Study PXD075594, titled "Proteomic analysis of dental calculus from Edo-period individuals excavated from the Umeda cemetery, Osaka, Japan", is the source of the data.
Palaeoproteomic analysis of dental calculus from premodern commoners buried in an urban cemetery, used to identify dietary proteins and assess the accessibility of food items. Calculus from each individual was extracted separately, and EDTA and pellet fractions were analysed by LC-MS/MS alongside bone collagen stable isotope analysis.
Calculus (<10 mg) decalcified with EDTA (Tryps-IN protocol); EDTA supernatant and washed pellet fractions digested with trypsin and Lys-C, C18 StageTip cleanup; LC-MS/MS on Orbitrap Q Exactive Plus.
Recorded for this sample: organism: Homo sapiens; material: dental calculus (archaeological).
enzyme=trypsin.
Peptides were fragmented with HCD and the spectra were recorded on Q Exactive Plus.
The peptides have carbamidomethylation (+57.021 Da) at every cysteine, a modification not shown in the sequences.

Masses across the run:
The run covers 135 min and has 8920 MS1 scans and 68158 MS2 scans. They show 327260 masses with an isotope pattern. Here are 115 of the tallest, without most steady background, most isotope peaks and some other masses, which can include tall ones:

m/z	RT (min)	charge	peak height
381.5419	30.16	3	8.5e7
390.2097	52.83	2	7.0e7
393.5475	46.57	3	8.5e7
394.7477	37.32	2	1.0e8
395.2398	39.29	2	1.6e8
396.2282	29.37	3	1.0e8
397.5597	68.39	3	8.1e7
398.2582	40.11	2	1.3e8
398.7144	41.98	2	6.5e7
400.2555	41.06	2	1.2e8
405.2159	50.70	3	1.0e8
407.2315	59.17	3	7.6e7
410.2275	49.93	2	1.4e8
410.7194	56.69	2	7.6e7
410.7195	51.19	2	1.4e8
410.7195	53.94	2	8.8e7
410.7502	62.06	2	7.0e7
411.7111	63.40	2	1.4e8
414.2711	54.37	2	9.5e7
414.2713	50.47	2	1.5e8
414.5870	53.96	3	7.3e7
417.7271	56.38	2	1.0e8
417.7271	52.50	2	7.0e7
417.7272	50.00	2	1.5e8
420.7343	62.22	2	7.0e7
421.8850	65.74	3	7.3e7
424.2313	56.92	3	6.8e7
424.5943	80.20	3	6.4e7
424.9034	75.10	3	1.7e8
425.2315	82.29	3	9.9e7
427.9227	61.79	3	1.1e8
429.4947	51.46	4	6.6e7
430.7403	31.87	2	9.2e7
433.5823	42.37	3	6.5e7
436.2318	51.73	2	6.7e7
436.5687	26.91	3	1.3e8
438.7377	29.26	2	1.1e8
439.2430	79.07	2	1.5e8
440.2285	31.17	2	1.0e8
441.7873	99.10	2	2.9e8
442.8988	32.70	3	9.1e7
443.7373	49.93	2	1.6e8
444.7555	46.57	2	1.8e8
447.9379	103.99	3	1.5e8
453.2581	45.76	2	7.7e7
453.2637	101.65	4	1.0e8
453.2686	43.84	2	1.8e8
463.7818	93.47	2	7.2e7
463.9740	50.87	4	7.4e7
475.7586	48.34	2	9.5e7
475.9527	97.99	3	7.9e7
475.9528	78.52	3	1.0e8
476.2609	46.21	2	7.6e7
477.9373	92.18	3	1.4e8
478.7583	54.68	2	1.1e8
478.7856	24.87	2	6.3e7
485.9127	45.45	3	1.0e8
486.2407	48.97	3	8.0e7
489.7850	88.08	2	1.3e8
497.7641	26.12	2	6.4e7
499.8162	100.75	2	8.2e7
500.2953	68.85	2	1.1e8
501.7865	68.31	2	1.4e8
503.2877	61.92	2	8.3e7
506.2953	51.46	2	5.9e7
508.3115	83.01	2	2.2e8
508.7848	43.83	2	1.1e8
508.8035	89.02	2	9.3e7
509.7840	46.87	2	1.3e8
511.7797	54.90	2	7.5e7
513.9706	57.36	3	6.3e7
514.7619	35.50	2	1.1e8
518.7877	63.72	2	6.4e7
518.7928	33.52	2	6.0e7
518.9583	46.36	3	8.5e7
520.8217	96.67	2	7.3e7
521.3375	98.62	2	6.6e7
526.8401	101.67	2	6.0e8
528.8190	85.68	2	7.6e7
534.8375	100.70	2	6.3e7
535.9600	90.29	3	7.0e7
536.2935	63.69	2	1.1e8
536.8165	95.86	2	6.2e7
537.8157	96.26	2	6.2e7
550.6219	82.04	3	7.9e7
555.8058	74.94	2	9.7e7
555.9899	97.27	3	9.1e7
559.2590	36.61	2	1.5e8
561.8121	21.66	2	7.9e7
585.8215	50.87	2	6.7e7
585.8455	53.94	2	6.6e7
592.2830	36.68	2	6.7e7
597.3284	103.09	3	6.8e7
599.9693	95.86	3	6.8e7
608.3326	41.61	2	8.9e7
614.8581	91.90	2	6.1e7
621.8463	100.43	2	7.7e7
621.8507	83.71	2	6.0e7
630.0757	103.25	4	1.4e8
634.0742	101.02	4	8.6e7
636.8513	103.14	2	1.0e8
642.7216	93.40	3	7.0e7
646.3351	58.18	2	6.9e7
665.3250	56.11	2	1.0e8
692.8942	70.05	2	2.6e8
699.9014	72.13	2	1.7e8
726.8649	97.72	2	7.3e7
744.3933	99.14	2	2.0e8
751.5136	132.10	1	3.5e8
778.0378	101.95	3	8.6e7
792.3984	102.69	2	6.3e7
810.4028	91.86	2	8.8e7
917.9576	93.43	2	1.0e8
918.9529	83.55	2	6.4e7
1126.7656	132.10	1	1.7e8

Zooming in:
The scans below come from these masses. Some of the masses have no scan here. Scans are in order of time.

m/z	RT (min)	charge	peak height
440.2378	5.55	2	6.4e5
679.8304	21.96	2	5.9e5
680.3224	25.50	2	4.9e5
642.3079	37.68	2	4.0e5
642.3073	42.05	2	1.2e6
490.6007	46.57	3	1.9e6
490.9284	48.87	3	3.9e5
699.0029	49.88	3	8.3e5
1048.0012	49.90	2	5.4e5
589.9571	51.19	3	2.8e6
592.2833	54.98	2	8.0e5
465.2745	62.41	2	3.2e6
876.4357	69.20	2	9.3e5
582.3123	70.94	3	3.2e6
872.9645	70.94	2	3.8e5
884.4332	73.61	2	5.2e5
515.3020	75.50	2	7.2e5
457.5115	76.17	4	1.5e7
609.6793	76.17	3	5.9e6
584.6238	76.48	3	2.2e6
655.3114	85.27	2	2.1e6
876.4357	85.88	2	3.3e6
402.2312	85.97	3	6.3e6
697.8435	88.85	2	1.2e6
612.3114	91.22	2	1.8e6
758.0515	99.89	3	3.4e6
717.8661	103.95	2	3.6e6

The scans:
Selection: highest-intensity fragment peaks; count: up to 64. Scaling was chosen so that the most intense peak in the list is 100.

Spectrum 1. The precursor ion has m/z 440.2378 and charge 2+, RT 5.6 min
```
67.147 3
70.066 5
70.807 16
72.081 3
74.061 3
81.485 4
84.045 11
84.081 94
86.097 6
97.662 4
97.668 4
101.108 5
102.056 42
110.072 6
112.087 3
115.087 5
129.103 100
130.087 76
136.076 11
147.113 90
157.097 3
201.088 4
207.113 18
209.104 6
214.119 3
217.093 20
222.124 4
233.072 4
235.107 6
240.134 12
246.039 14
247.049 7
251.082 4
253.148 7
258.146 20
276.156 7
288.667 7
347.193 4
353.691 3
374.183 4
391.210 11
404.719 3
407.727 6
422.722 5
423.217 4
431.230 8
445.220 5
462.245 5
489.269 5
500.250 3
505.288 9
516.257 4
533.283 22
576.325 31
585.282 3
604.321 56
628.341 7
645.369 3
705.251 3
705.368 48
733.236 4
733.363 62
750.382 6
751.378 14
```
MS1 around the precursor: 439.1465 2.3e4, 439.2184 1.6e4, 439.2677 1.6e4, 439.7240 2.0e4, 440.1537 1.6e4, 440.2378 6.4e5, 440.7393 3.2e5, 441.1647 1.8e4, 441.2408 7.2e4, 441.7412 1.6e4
Proposed sequence: AYRAAAEK, probability 0.99
Annotation:
imm(E-H2O): 84.045
imm(K-NH3): 84.081
imm(K): 101.108
imm(E): 102.056
imm(R-NH3): 112.087
y1-H2O: 129.103
y1-NH3: 130.087
imm(Y): 136.076
y1: 147.113
int(AE): 201.088
a2: 207.113
int(AAA): 214.119
b2: 235.107
y2-H2O: 258.146
y2: 276.156
y3: 347.193
b3-NH3: 374.183
b3: 391.210
y7^2: 404.719
precursor-H2O^2: 431.230
b4-NH3: 445.220
b4: 462.245
y5: 489.269
a5: 505.288
b5-NH3: 516.257
b5: 533.283
a6: 576.325
b6: 604.321
y6-NH3: 628.341
y6: 645.369
a7: 705.368
b7: 733.363

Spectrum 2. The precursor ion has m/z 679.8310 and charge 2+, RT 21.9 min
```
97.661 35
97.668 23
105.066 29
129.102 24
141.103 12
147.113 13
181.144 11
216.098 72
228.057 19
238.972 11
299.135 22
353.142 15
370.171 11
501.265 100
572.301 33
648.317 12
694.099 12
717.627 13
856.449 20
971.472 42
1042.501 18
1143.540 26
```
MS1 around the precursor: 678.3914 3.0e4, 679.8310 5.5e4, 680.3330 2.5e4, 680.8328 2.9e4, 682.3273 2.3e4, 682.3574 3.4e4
Proposed sequence: SQTADGNIAPAGEK, probability 0.99
Annotation:
y1-H2O: 129.102
y1: 147.113
b2: 216.098
b3-H2O: 299.135
b4-H2O: 370.171
y5: 501.265
y6: 572.301
y9: 856.449
y10: 971.472
y11: 1042.501

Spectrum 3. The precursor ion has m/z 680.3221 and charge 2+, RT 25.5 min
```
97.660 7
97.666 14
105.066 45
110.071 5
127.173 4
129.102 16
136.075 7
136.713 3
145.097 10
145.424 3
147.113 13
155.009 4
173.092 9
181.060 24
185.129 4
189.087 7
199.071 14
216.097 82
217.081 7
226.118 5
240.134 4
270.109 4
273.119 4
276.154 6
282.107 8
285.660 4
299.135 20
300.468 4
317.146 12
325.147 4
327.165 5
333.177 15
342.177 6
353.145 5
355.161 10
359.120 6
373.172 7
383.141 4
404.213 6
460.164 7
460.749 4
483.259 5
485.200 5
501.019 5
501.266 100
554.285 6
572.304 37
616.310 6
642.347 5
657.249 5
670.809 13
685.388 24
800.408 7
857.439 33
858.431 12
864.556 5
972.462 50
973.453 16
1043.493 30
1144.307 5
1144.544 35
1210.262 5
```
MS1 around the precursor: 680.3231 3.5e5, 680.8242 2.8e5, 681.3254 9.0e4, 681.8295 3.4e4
Against scan 2, the neutral mass is about 0.98 Da heavier. The peaks in common include that scan's b2, y1, y5 and y6. Shifted by that mass: scan 2's y9 to 857.439, y10 to 972.462, y11 to 1043.493.
Proposed sequence: SQTADGN[Deamidated]IAPAGEK, probability 0.99
Annotation:
y1-H2O: 129.102
int(TA-CO): 145.097
y1: 147.113
int(TA): 173.092
int(IA): 185.129
b2-NH3: 199.071
b2: 216.097
int(PAG): 226.118
int(APA): 240.134
y2: 276.154
b3-H2O: 299.135
b3: 317.146
y3: 333.177
int(PAGE): 355.161
int(ADGN[Deamidated]): 359.120
y4: 404.213
y5-H2O: 483.259
b5-H2O: 485.200
y5: 501.266
y6: 572.304
b7-H2O: 657.249
y7: 685.388
y8: 800.408
y9: 857.439
y10: 972.462
y11: 1043.493
y12: 1144.544

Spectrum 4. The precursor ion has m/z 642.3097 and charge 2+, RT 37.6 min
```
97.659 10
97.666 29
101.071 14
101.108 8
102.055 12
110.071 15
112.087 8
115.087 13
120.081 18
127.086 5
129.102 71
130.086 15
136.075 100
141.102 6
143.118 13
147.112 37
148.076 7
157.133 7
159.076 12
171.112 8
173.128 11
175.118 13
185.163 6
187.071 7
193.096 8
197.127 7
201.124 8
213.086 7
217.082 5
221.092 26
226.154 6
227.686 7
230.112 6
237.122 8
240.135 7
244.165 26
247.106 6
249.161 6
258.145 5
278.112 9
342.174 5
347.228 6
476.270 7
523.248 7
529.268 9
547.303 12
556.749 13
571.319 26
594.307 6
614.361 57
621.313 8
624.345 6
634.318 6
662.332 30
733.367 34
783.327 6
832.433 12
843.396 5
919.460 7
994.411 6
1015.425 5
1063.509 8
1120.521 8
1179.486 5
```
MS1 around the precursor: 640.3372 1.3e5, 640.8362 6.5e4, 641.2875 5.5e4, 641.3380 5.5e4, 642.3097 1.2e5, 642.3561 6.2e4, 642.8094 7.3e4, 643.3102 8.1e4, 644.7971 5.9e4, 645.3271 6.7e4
Proposed sequence: YGGSSVADAESIK, probability 0.99
Annotation:
imm(K): 101.108
imm(E): 102.055
y1-H2O: 129.102
y1-NH3: 130.086
imm(Y): 136.075
y1: 147.112
a2: 193.096
b2: 221.092
int(SVA-H2O): 240.135
int(SVA): 258.145
b3: 278.112
y3: 347.228
y4: 476.270
y5: 547.303
y6: 662.332
y7: 733.367
y8: 832.433
y9: 919.460
y11: 1063.509
y12: 1120.521

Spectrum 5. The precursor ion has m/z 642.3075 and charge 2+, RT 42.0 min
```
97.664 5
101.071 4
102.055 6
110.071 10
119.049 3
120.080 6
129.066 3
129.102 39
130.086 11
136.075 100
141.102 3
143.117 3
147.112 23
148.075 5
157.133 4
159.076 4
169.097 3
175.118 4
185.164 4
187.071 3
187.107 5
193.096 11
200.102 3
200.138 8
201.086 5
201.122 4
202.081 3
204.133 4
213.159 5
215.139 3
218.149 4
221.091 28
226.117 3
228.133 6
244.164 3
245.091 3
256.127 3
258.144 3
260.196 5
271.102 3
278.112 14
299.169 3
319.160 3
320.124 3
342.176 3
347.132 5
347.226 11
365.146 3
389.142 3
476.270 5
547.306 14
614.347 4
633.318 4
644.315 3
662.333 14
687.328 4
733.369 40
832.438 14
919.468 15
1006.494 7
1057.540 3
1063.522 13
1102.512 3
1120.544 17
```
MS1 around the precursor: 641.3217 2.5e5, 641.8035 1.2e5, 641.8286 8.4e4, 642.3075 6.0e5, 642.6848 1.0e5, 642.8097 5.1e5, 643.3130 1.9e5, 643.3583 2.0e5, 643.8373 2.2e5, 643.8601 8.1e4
Same precursor as scan 4, but 4 min later. Shared peaks include that scan's y4, y5, y6, y7, y8, y9, y11 and y12.
Proposed sequence: YGGSSVADAESIK, probability 0.99
Annotation:
imm(E): 102.055
y1-H2O: 129.102
y1-NH3: 130.086
imm(Y): 136.075
y1: 147.112
int(AD-CO): 159.076
int(SV-H2O): 169.097
int(AD): 187.071
int(SV): 187.107
a2: 193.096
int(AE): 201.086
int(SI): 201.122
int(GGS): 202.081
b2: 221.091
int(SVA): 258.144
y2: 260.196
b3: 278.112
b4-H2O: 347.132
y3: 347.226
b4: 365.146
y4: 476.270
y5: 547.306
y6: 662.333
y7: 733.369
y8: 832.438
y9: 919.468
y10: 1006.494
y11: 1063.522
y12: 1120.544

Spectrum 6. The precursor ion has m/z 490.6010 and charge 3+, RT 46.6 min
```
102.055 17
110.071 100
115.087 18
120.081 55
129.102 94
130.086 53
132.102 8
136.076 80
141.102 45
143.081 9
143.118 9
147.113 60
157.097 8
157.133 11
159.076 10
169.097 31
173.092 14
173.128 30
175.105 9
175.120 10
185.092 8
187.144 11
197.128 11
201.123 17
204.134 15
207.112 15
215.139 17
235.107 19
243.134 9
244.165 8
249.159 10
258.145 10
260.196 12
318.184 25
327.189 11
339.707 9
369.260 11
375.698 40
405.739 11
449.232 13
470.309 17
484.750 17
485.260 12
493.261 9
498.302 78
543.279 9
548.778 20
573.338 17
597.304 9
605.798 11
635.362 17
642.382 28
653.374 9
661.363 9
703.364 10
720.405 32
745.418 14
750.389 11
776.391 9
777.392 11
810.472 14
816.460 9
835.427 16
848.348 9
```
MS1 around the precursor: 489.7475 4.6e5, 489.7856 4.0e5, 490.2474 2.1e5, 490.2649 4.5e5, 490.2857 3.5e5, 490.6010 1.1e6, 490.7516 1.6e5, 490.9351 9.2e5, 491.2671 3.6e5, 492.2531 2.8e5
Proposed sequence: RLVEHDFAQNIK, probability 0.99
Annotation:
imm(E): 102.055
imm(H): 110.071
imm(F): 120.081
y1-H2O: 129.102
y1-NH3: 130.086
y1: 147.113
y2: 260.196
b5^2: 318.184
b3: 369.260
b6^2: 375.698
b7^2: 449.232
a4: 470.309
b8^2: 484.750
b4: 498.302
b9^2: 548.778
y5: 573.338
b10^2: 605.798
b5: 635.362
y6: 720.405
b6: 750.389
y7: 835.427

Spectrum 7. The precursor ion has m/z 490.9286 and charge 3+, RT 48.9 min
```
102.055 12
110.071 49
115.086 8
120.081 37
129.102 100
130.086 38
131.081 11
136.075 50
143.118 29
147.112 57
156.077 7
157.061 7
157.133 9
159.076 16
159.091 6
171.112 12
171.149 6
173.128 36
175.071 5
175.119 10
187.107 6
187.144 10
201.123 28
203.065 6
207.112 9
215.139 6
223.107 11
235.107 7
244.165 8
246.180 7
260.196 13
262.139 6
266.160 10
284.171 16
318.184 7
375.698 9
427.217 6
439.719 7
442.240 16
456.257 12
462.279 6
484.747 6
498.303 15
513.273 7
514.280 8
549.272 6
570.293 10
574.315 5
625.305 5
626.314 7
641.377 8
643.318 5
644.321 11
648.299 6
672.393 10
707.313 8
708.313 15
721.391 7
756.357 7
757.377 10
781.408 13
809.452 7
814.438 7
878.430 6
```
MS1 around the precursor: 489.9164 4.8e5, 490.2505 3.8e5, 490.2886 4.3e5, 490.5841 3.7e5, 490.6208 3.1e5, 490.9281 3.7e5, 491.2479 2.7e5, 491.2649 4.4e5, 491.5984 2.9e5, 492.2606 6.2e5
Relative to scan 6, this peptide measures about 0.98 Da heavier. The peaks in common include scan 6's b4, b5^2, b6^2, b8^2, y1 and y2. Shifted by that mass, divided by the ion's charge: scan 6's b9^2 to 549.272, y5 to 574.315, y6 to 721.391.
Proposed sequence: RLVEHDFAQ[Deamidated]NIK, probability 0.85; or RLVEHDFAQN[Deamidated]IK, probability 0.15
Annotation for the first candidate:
imm(E): 102.055
imm(H): 110.071
imm(F): 120.081
y1-H2O: 129.102
y1-NH3: 130.086
y1: 147.112
y2: 260.196
b5^2: 318.184
b6^2: 375.698
b8^2: 484.747
b4: 498.303
b9^2: 549.272
y5: 574.315
y6: 721.391

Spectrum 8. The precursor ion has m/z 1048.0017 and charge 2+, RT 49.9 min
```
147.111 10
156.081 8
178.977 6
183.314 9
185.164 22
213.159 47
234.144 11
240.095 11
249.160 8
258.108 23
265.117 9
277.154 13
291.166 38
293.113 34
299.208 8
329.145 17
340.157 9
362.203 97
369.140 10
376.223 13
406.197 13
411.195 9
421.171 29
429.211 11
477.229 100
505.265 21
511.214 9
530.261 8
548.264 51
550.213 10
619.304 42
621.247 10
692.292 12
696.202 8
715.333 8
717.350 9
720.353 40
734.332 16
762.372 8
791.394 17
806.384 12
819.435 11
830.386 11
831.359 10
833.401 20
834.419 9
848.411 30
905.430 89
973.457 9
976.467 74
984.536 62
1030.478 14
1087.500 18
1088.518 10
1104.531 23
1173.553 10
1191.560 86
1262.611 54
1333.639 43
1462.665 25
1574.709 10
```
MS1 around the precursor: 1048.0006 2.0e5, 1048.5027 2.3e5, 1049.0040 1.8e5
Proposed sequence: VLYEQEAASQAGGATAADAGSK, probability 0.99
Annotation:
y1: 147.111
a2: 185.164
b2: 213.159
y2: 234.144
int(EQ-H2O): 240.095
int(LY-CO): 249.160
int(EQ): 258.108
int(YE-CO): 265.117
int(LY): 277.154
y3: 291.166
int(YE): 293.113
int(QEA): 329.145
y4: 362.203
b3: 376.223
int(LYE): 406.197
int(YEQ): 421.171
y5: 477.229
b4: 505.265
y6-H2O: 530.261
y6: 548.264
int(YEQE): 550.213
y7: 619.304
y8: 720.353
b6: 762.372
y9: 791.394
b7: 833.401
y10: 848.411
y11: 905.430
b9-H2O: 973.457
y12: 976.467
y13-NH3: 1087.500
y13: 1104.531
b11-NH3: 1173.553
y14: 1191.560
y15: 1262.611
y16: 1333.639
y17: 1462.665

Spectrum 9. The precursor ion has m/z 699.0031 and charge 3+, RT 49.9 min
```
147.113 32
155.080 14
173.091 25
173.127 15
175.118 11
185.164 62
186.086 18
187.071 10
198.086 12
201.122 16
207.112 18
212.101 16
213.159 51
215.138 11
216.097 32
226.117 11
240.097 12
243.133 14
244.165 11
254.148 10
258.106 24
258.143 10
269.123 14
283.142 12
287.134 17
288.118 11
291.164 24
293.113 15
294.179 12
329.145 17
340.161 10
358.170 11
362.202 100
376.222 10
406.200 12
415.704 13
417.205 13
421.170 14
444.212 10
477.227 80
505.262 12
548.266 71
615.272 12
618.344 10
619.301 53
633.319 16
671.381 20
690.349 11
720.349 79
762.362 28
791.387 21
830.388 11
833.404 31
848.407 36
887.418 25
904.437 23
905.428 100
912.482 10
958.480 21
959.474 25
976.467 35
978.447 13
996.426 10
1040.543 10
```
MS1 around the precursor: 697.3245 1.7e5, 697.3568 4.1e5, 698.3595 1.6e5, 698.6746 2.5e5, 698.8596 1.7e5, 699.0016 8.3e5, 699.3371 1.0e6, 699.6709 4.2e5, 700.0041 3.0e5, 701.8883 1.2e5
The same neutral mass as scan 8, at another charge and at about the same time. Recurring here: that scan's y5, y6, y7, y8, y9, y10, y11 and y12.
Proposed sequence: VLYEQEAASQAGGATAADAGSK, probability 0.99
Annotation:
y1: 147.113
y4-NH3^2: 173.091
a2: 185.164
int(AGG): 186.086
int(AD): 187.071
int(SQ-H2O): 198.086
b2: 213.159
int(SQ): 216.097
int(EQ-H2O): 240.097
int(EQ): 258.106
int(ASQ-H2O): 269.123
int(ASQ): 287.134
y3: 291.164
int(YE): 293.113
int(QEA): 329.145
int(AASQ): 358.170
y4: 362.202
b3: 376.222
y10-H2O^2: 415.704
int(YEQ): 421.170
y11-H2O^2: 444.212
y5: 477.227
b4: 505.262
y6: 548.266
y7: 619.301
b5: 633.319
y8: 720.349
b6: 762.362
y9: 791.387
y10-H2O: 830.388
b7: 833.404
y10: 848.407
b8-NH3: 887.418
b8: 904.437
y11: 905.428
y12: 976.467

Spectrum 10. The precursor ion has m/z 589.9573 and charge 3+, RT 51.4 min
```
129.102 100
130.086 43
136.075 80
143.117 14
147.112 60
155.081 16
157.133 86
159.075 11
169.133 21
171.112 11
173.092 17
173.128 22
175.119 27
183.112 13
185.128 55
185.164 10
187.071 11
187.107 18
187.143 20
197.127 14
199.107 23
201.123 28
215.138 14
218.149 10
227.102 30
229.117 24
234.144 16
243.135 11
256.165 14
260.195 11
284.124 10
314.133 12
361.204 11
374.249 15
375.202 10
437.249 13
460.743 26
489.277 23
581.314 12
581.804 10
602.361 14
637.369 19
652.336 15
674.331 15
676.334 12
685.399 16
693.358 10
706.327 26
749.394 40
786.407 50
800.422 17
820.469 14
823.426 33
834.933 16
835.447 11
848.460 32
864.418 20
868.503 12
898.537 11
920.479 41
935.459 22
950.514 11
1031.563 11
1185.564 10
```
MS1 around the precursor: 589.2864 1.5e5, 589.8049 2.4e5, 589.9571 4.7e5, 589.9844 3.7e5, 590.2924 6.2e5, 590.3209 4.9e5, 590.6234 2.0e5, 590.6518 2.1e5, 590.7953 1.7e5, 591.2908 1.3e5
Proposed sequence: AIATPESYADM[Oxidation]LDRAK, probability 0.50; or AIATPESYADM[Oxidation]IDRAK, probability 0.50
Annotation for the first candidate:
y1-H2O: 129.102
y1-NH3: 130.086
imm(Y): 136.075
y1: 147.112
a2: 157.133
b2: 185.128
y2-NH3: 201.123
y2: 218.149
b3: 256.165
int(PES): 314.133
y3: 374.249
y6^2: 375.202
y4: 489.277
y5: 602.361
y12-CH4SO^2: 674.331
y6-CH4SO: 685.399
y12^2: 706.327
y6: 749.394
y7-CH4SO: 800.422
y7: 864.418
y8: 935.459
y10: 1185.564

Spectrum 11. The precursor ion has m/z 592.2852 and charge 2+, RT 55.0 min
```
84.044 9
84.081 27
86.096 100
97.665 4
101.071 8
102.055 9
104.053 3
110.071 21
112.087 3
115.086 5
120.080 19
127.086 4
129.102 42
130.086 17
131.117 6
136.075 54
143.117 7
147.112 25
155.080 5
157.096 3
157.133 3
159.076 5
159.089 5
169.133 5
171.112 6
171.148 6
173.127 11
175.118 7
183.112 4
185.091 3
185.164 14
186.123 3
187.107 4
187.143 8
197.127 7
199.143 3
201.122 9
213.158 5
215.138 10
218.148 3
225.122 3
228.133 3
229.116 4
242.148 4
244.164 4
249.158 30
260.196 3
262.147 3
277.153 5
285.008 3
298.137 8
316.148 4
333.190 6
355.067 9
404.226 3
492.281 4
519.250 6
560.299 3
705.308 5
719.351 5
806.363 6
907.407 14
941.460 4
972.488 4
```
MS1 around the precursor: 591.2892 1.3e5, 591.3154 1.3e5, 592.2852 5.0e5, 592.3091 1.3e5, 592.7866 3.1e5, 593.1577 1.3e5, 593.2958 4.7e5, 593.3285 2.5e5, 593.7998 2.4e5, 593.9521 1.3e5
Proposed sequence: LYTTADDAWK, probability 0.99
Annotation:
imm(K-NH3): 84.081
imm(L/I): 86.096
y1-H2O: 129.102
y1-NH3: 130.086
imm(Y): 136.075
y1: 147.112
imm(W): 159.089
a2: 249.158
b2: 277.153
y2: 333.190
y3: 404.226
y4: 519.250
y7: 806.363
y8: 907.407

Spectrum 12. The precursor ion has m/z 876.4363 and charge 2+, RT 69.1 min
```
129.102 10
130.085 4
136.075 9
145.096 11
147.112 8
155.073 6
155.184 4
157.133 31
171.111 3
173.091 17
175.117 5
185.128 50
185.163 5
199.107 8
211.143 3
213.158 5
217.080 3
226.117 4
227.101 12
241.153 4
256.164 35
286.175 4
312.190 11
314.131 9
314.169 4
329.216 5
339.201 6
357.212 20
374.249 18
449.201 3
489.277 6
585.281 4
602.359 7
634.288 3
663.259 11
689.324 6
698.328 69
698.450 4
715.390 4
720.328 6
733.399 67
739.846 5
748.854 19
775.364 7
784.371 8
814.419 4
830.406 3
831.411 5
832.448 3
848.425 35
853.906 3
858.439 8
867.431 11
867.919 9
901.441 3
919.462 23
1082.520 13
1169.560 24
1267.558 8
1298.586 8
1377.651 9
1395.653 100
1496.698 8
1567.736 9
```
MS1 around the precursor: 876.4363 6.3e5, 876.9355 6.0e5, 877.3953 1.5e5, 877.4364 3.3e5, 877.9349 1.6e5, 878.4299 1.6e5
Proposed sequence: AIATPESYADMLDRAK, probability 0.50; or AIATPESYADMIDRAK, probability 0.50
Annotation for the first candidate:
y1-H2O: 129.102
y1-NH3: 130.085
imm(Y): 136.075
int(AT-CO): 145.096
y1: 147.112
a2: 157.133
int(TP-CO): 171.111
int(AT): 173.091
b2: 185.128
int(TP): 199.107
int(ES): 217.080
int(PE): 227.101
b3: 256.164
int(IAT): 286.175
int(PES): 314.131
a4: 329.216
b4-H2O: 339.201
b4: 357.212
y3: 374.249
y4: 489.277
y10^2: 585.281
y5: 602.359
int(PESYAD): 663.259
y12-H2O^2: 689.324
y12^2: 698.328
y6-H2O: 715.390
y6: 733.399
y13-H2O^2: 739.846
y13^2: 748.854
y14-H2O^2: 775.364
y14^2: 784.371
y7: 848.425
precursor-H2O^2: 867.431
precursor-NH3^2: 867.919
y8: 919.462
y9: 1082.520
y10: 1169.560
y12-H2O: 1377.651
y12: 1395.653
y13: 1496.698
y14: 1567.736

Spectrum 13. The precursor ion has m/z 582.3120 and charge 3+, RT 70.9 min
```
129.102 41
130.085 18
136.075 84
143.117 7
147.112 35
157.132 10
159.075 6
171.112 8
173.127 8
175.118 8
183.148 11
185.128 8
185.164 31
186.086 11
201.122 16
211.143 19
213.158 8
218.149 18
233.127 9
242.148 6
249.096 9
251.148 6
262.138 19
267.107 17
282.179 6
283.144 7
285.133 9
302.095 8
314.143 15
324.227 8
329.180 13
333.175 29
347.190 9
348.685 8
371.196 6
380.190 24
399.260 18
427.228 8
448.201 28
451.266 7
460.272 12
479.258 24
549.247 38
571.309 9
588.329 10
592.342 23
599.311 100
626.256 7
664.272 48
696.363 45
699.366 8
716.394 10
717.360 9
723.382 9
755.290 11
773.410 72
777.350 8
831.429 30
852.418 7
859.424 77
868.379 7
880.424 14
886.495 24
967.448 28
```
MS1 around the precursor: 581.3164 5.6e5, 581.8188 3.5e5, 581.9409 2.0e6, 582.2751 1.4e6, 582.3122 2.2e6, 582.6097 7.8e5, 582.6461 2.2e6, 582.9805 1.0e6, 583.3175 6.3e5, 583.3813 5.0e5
Proposed sequence: VRDLDPYIGQQIEAK, probability 0.99
Annotation:
y1-H2O: 129.102
y1-NH3: 130.085
imm(Y): 136.075
int(IG-CO): 143.117
y1: 147.112
int(IG): 171.112
int(GQ): 186.086
y2-NH3: 201.122
y2: 218.149
int(QI): 242.148
int(GQQ): 314.143
y3-H2O: 329.180
y3: 347.190
b6^2: 348.685
int(IGQQ): 427.228
y4: 460.272
y5-NH3: 571.309
y5: 588.329
b5: 599.311
b6: 696.363
y6-NH3: 699.366
y6: 716.394
y7: 773.410
a7: 831.429
b7: 859.424
y8: 886.495
Further peaks fit a co-eluting peptide: VIEHIMEDLDTNADK, 3+, precursor 581.61. Ions: b2 213.158, y2 262.138, y3 333.175, b4 479.258, b5 592.342, b6 723.382, b7 852.418, b8 967.448

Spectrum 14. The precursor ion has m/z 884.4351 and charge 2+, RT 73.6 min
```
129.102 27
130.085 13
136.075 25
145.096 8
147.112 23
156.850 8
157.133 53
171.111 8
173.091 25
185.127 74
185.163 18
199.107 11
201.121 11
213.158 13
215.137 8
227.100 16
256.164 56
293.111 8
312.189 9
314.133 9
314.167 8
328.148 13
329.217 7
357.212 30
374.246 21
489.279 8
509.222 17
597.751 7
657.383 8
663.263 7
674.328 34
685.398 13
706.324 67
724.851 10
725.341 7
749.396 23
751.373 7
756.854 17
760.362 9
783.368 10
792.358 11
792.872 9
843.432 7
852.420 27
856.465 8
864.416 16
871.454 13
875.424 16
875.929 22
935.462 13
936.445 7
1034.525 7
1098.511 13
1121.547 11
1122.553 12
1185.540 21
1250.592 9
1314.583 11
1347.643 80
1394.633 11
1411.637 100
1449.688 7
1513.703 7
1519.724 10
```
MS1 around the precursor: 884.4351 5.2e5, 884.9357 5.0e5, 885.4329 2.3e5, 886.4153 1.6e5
Proposed sequence: AIATPESYADM[Oxidation]LDRAK, probability 0.50; or AIATPESYADM[Oxidation]IDRAK, probability 0.50
Annotation for the first candidate:
y1-H2O: 129.102
y1-NH3: 130.085
imm(Y): 136.075
int(AT-CO): 145.096
y1: 147.112
a2: 157.133
int(TP-CO): 171.111
int(AT): 173.091
b2: 185.127
int(TP): 199.107
y2-NH3: 201.121
int(PE): 227.100
b3: 256.164
int(PES): 314.133
int(TPE): 328.148
a4: 329.217
b4: 357.212
y3: 374.246
y4: 489.279
y12-CH4SO^2: 674.328
y6-CH4SO: 685.398
y12^2: 706.324
y13-CH4SO^2: 724.851
y6: 749.396
y13^2: 756.854
y14-CH4SO^2: 760.362
y14-H2O^2: 783.368
y14^2: 792.358
y7: 864.416
y8-CH4SO: 871.454
precursor-H2O^2: 875.424
precursor-NH3^2: 875.929
y8: 935.462
y9-CH4SO: 1034.525
y9: 1098.511
y10-CH4SO: 1121.547
y10-CH4SO 13C: 1122.553
y10: 1185.540
y11-CH4SO: 1250.592
y11: 1314.583
y12-CH4SO: 1347.643
b13: 1394.633
y12: 1411.637
y14-CH4SO: 1519.724

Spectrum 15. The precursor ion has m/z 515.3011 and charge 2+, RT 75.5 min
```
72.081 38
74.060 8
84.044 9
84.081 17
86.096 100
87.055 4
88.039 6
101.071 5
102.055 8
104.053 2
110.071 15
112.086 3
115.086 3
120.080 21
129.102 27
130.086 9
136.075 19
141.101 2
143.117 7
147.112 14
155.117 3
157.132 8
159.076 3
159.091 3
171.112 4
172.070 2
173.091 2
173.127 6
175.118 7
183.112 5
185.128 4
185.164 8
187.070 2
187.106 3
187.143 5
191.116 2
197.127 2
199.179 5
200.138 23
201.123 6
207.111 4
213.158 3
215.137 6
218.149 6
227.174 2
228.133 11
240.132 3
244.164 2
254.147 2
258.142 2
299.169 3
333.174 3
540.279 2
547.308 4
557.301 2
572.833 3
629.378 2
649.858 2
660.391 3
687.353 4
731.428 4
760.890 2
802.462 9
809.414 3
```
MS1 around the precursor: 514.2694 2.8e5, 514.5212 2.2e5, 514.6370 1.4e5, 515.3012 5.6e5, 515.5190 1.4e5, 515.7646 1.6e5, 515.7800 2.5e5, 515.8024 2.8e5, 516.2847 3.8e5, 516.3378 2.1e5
Proposed sequence: NLAALTLDAK, probability 0.95
Annotation:
imm(T): 74.060
imm(K-NH3): 84.081
imm(L/I): 86.096
a1: 87.055
imm(D): 88.039
y1-H2O: 129.102
y1-NH3: 130.086
y1: 147.112
a2: 200.138
y2-NH3: 201.123
y2: 218.149
b2: 228.133
b3: 299.169
y3: 333.174
y5: 547.308
y6: 660.391
y7: 731.428
y8: 802.462

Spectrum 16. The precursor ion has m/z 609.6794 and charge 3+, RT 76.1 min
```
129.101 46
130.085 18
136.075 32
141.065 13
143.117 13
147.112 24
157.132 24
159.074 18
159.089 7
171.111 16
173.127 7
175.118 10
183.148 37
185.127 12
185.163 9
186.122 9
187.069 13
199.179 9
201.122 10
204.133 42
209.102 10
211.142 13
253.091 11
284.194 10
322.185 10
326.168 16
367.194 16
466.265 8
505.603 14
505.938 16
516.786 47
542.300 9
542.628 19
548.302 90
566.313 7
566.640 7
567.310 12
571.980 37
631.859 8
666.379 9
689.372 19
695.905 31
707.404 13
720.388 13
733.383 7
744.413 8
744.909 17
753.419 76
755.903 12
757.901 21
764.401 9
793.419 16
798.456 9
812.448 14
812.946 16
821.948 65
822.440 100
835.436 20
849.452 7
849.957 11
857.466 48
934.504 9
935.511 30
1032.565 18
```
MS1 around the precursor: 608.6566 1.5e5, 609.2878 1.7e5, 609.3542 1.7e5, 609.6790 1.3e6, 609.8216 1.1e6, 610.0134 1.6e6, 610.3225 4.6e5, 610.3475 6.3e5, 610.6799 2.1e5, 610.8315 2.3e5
Proposed sequence: IAHDVVRSAYRIIEGK, probability 0.90
Annotation:
y1-H2O: 129.101
y1-NH3: 130.085
imm(Y): 136.075
y1: 147.112
a2: 157.132
b2: 185.127
y2-H2O: 186.122
y2: 204.133
b3: 322.185
y8-H2O^2: 466.265
y14^3: 548.302
y15^3: 571.980
y12^2: 695.905
y13-H2O^2: 744.413
y13-NH3^2: 744.909
y13^2: 753.419
b14^2: 812.448
y14-H2O^2: 812.946
y14^2: 821.948
y15^2: 857.466

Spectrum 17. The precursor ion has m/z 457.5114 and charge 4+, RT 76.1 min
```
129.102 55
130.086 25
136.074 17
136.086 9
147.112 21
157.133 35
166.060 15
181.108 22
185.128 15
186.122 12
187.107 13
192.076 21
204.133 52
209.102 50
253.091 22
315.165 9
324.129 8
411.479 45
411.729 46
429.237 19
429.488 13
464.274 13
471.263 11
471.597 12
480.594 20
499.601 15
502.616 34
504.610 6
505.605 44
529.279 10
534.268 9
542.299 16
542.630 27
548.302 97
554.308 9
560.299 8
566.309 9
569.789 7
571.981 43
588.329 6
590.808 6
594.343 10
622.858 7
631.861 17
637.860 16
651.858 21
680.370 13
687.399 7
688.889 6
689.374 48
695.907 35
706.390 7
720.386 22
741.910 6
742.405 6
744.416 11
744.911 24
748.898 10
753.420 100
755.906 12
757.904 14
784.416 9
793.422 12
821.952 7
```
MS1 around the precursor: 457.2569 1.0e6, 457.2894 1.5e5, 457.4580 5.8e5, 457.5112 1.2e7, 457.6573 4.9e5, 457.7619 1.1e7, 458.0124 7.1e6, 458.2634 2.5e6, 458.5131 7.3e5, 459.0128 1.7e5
The same neutral mass as scan 16, in a different charge state and at about the same time. The peaks in common include scan 16's b2, y1, y2, y12^2, y13^2, y14^2, y14^3 and y15^3.
Proposed sequence: IAHDVVRSAYRIIEGK, probability 0.90
Annotation:
y1-H2O: 129.102
y1-NH3: 130.086
imm(Y): 136.074
y1: 147.112
a2: 157.133
int(AH-CO): 181.108
b2: 185.128
y2-H2O: 186.122
y2-NH3: 187.107
y2: 204.133
int(AH): 209.102
int(HD): 253.091
y3-H2O: 315.165
int(AHD): 324.129
y14^4: 411.479
y14^4 13C: 411.729
y15^4: 429.237
y15^4 13C: 429.488
y12^3: 464.274
y13^3: 502.616
y14^3: 548.302
y15^3: 571.981
y10-NH3^2: 588.329
y11-NH3^2: 637.860
y12-NH3^2: 687.399
y12^2: 695.907
y13-H2O^2: 744.416
y13-NH3^2: 744.911
y13^2: 753.420
y14^2: 821.952

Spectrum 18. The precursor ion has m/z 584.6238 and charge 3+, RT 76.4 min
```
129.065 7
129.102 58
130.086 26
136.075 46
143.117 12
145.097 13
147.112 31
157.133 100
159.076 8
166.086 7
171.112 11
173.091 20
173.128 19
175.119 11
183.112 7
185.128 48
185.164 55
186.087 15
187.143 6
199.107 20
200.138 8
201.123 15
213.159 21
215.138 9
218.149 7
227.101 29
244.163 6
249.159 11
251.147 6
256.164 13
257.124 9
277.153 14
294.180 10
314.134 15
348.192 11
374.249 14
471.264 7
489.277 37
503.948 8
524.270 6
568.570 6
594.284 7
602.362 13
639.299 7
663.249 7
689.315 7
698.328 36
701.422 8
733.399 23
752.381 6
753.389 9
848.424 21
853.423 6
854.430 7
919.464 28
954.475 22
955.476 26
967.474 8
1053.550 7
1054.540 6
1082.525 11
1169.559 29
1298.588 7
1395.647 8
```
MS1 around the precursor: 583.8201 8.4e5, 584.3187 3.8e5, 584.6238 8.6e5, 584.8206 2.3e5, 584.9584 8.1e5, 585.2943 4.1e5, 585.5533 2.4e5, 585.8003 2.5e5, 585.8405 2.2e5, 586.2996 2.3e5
Proposed sequence: AIATPESYADMLDRAK, probability 0.50; or AIATPESYADMIDRAK, probability 0.50
Annotation for the first candidate:
y1-H2O: 129.102
y1-NH3: 130.086
imm(Y): 136.075
int(AT-CO): 145.097
y1: 147.112
a2: 157.133
int(TP-CO): 171.112
int(AT): 173.091
b2: 185.128
int(TP): 199.107
y2-H2O: 200.138
y2-NH3: 201.123
y2: 218.149
int(PE): 227.101
b3: 256.164
int(PES): 314.134
y3: 374.249
y4-H2O: 471.264
y4: 489.277
y5: 602.362
y12^2: 698.328
y6: 733.399
y7: 848.424
y8: 919.464
y9: 1082.525
y10: 1169.559
y11: 1298.588
y12: 1395.647

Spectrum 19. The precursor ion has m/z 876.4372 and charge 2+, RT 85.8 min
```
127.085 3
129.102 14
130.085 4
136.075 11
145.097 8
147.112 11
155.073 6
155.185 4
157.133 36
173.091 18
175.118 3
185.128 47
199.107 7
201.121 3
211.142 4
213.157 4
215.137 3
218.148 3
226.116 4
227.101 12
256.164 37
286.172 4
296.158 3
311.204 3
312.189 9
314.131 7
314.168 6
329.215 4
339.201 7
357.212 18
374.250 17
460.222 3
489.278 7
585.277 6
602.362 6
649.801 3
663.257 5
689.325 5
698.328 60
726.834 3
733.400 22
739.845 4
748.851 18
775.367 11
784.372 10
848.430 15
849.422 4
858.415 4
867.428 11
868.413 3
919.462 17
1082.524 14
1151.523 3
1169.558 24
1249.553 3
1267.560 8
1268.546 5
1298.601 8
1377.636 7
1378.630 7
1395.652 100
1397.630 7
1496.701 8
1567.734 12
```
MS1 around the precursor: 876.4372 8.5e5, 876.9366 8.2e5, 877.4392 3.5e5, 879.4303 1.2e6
Proposed sequence: AIATPESYADMLDRAK, probability 0.50; or AIATPESYADMIDRAK, probability 0.50
Annotation for the first candidate:
y1-H2O: 129.102
y1-NH3: 130.085
imm(Y): 136.075
int(AT-CO): 145.097
y1: 147.112
a2: 157.133
int(AT): 173.091
b2: 185.128
int(TP): 199.107
y2-NH3: 201.121
y2: 218.148
int(PE): 227.101
b3: 256.164
int(IAT): 286.172
int(PES): 314.131
a4: 329.215
b4-H2O: 339.201
b4: 357.212
y3: 374.250
y4: 489.278
y10^2: 585.277
y5: 602.362
y11^2: 649.801
int(PESYAD): 663.257
y12-H2O^2: 689.325
y12^2: 698.328
y6: 733.400
y13-H2O^2: 739.845
y13^2: 748.851
y14-H2O^2: 775.367
y14^2: 784.372
y7: 848.430
precursor-H2O^2: 867.428
y8: 919.462
y9: 1082.524
y10: 1169.558
y11: 1298.601
y12-H2O: 1377.636
b13: 1378.630
y12: 1395.652
y13: 1496.701
y14: 1567.734

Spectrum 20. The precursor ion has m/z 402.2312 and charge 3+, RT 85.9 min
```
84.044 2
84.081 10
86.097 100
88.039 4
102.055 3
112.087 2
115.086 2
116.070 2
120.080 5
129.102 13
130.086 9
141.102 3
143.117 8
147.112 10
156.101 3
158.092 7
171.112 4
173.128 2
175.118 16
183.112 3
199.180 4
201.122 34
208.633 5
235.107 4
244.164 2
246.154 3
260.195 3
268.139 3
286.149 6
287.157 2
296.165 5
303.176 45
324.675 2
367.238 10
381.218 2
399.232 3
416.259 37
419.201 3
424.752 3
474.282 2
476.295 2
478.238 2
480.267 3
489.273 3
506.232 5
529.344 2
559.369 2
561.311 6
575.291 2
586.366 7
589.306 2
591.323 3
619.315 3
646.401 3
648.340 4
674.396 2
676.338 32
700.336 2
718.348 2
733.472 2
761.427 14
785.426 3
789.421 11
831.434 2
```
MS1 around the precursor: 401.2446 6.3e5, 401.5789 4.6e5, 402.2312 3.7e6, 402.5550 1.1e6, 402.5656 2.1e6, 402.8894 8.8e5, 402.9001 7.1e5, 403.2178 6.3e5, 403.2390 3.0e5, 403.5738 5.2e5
Proposed sequence: DFRSIGILGAR, probability 0.99
Annotation:
imm(L/I): 86.097
a1: 88.039
imm(R-NH3): 112.087
imm(F): 120.080
int(IG-CO): 143.117
y1-NH3: 158.092
int(IG): 171.112
int(SI-CO): 173.128
y1: 175.118
int(SI-H2O): 183.112
int(SI): 201.122
y4^2: 208.633
a2: 235.107
y2: 246.154
y3-NH3: 286.149
y3: 303.176
y4-NH3: 399.232
y4: 416.259
b3: 419.201
a4: 478.238
b9^2: 480.267
b4: 506.232
y5: 529.344
y6: 586.366
a5: 591.323
b5: 619.315
a6: 648.340
b6: 676.338
a7: 761.427
b7: 789.421

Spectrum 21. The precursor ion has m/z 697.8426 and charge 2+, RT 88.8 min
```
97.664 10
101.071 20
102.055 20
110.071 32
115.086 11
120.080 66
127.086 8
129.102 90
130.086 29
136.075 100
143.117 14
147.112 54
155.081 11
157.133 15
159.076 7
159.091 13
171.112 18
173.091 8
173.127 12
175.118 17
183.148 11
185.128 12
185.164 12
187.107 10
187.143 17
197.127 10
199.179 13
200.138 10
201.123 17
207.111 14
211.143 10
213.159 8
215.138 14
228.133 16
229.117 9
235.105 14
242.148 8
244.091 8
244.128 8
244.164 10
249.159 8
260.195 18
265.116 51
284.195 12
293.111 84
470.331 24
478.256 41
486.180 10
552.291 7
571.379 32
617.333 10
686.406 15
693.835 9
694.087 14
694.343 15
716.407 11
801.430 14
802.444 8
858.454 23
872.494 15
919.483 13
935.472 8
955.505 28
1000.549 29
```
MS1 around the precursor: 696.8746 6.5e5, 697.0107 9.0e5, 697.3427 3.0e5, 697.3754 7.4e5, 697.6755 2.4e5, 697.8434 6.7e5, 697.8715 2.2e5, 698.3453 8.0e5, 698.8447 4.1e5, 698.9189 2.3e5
Proposed sequence: no reliable match

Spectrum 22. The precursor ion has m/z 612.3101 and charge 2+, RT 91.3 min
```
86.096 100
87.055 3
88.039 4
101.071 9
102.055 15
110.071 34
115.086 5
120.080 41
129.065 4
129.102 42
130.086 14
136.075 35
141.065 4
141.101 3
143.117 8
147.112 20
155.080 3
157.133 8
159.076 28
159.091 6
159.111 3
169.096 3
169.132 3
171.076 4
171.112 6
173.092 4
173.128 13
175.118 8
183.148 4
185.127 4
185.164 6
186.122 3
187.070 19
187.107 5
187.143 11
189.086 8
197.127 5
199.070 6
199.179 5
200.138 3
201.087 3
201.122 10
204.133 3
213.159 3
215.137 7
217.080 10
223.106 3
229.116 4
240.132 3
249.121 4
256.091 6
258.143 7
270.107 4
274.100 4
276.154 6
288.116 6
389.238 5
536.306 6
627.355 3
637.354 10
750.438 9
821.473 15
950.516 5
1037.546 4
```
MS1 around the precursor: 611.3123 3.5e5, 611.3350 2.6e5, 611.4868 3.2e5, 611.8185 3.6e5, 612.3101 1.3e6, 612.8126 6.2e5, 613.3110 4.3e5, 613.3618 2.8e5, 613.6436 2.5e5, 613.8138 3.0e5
Proposed sequence: DASEALTFIEK, probability 0.99
Annotation:
imm(L/I): 86.096
a1: 88.039
imm(E): 102.055
imm(F): 120.080
y1-H2O: 129.102
y1-NH3: 130.086
y1: 147.112
int(AL-CO): 157.133
a2: 159.076
int(EA-CO): 173.092
int(AL): 185.127
b2: 187.070
int(LT-CO): 187.143
int(SE-CO): 189.086
int(LT-H2O): 197.127
int(SE-H2O): 199.070
int(EA): 201.087
int(LT): 215.137
int(SE): 217.080
int(TF): 249.121
b3-H2O: 256.091
y2-H2O: 258.143
int(ASE-H2O): 270.107
b3: 274.100
y2: 276.154
int(ASE): 288.116
y3: 389.238
y4: 536.306
y5: 637.354
y6: 750.438
y7: 821.473
y8: 950.516
y9: 1037.546

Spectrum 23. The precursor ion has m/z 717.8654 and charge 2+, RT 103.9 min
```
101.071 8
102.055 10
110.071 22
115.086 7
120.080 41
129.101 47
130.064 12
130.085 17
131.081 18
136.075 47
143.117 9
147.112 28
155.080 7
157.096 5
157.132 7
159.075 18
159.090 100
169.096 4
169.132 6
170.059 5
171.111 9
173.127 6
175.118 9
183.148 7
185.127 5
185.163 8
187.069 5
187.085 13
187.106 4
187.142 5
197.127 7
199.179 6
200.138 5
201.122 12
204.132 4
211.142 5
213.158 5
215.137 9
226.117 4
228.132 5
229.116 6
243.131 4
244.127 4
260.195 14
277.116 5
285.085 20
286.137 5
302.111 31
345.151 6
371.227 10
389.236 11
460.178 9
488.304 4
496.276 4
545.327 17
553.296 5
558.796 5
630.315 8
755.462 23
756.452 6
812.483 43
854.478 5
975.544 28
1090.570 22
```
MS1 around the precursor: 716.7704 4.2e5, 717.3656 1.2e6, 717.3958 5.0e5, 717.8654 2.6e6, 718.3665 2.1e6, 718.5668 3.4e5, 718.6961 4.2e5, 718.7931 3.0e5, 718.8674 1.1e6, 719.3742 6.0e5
Proposed sequence: SAWDYGPLGVELK, probability 0.99
Annotation:
imm(E): 102.055
y1-H2O: 129.101
y1-NH3: 130.085
a2: 131.081
imm(Y): 136.075
int(LG-CO): 143.117
y1: 147.112
int(GP): 155.080
int(GV): 157.096
b2: 159.075
imm(W): 159.090
int(LG): 171.111
int(PL-CO): 183.148
int(VE-CO): 201.122
int(PL): 211.142
int(EL-CO): 215.137
int(VE): 229.116
int(EL): 243.131
y2: 260.195
int(GVE): 286.137
int(WD): 302.111
b3: 345.151
y3-H2O: 371.227
y3: 389.236
b4: 460.178
y4: 488.304
int(PLGVE): 496.276
y5: 545.327
y11-NH3^2: 630.315
y7: 755.462
y8: 812.483
y9: 975.544
y10: 1090.570

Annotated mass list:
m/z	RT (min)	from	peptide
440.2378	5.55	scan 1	AYRAAAEK
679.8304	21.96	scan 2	SQTADGNIAPAGEK
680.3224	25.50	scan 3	SQTADGN[Deamidated]IAPAGEK
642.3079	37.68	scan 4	YGGSSVADAESIK
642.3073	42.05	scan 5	YGGSSVADAESIK
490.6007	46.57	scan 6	RLVEHDFAQNIK
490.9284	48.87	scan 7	RLVEHDFAQ[Deamidated]NIK (site uncertain)
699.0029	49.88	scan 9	VLYEQEAASQAGGATAADAGSK
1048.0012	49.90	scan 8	VLYEQEAASQAGGATAADAGSK
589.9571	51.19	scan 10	AIATPESYADM[Oxidation]LDRAK (I or L uncertain)
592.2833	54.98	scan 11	LYTTADDAWK
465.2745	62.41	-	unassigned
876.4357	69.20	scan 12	AIATPESYADMLDRAK (I or L uncertain)
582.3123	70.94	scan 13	VRDLDPYIGQQIEAK
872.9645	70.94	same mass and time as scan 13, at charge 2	VRDLDPYIGQQIEAK
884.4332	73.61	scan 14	AIATPESYADM[Oxidation]LDRAK (I or L uncertain)
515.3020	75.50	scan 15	NLAALTLDAK
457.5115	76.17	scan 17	IAHDVVRSAYRIIEGK
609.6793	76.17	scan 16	IAHDVVRSAYRIIEGK
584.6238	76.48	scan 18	AIATPESYADMLDRAK (I or L uncertain)
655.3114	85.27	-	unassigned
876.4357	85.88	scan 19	AIATPESYADMLDRAK (I or L uncertain)
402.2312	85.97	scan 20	DFRSIGILGAR
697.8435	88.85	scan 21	unassigned
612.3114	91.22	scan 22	DASEALTFIEK
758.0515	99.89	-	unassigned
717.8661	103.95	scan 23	SAWDYGPLGVELK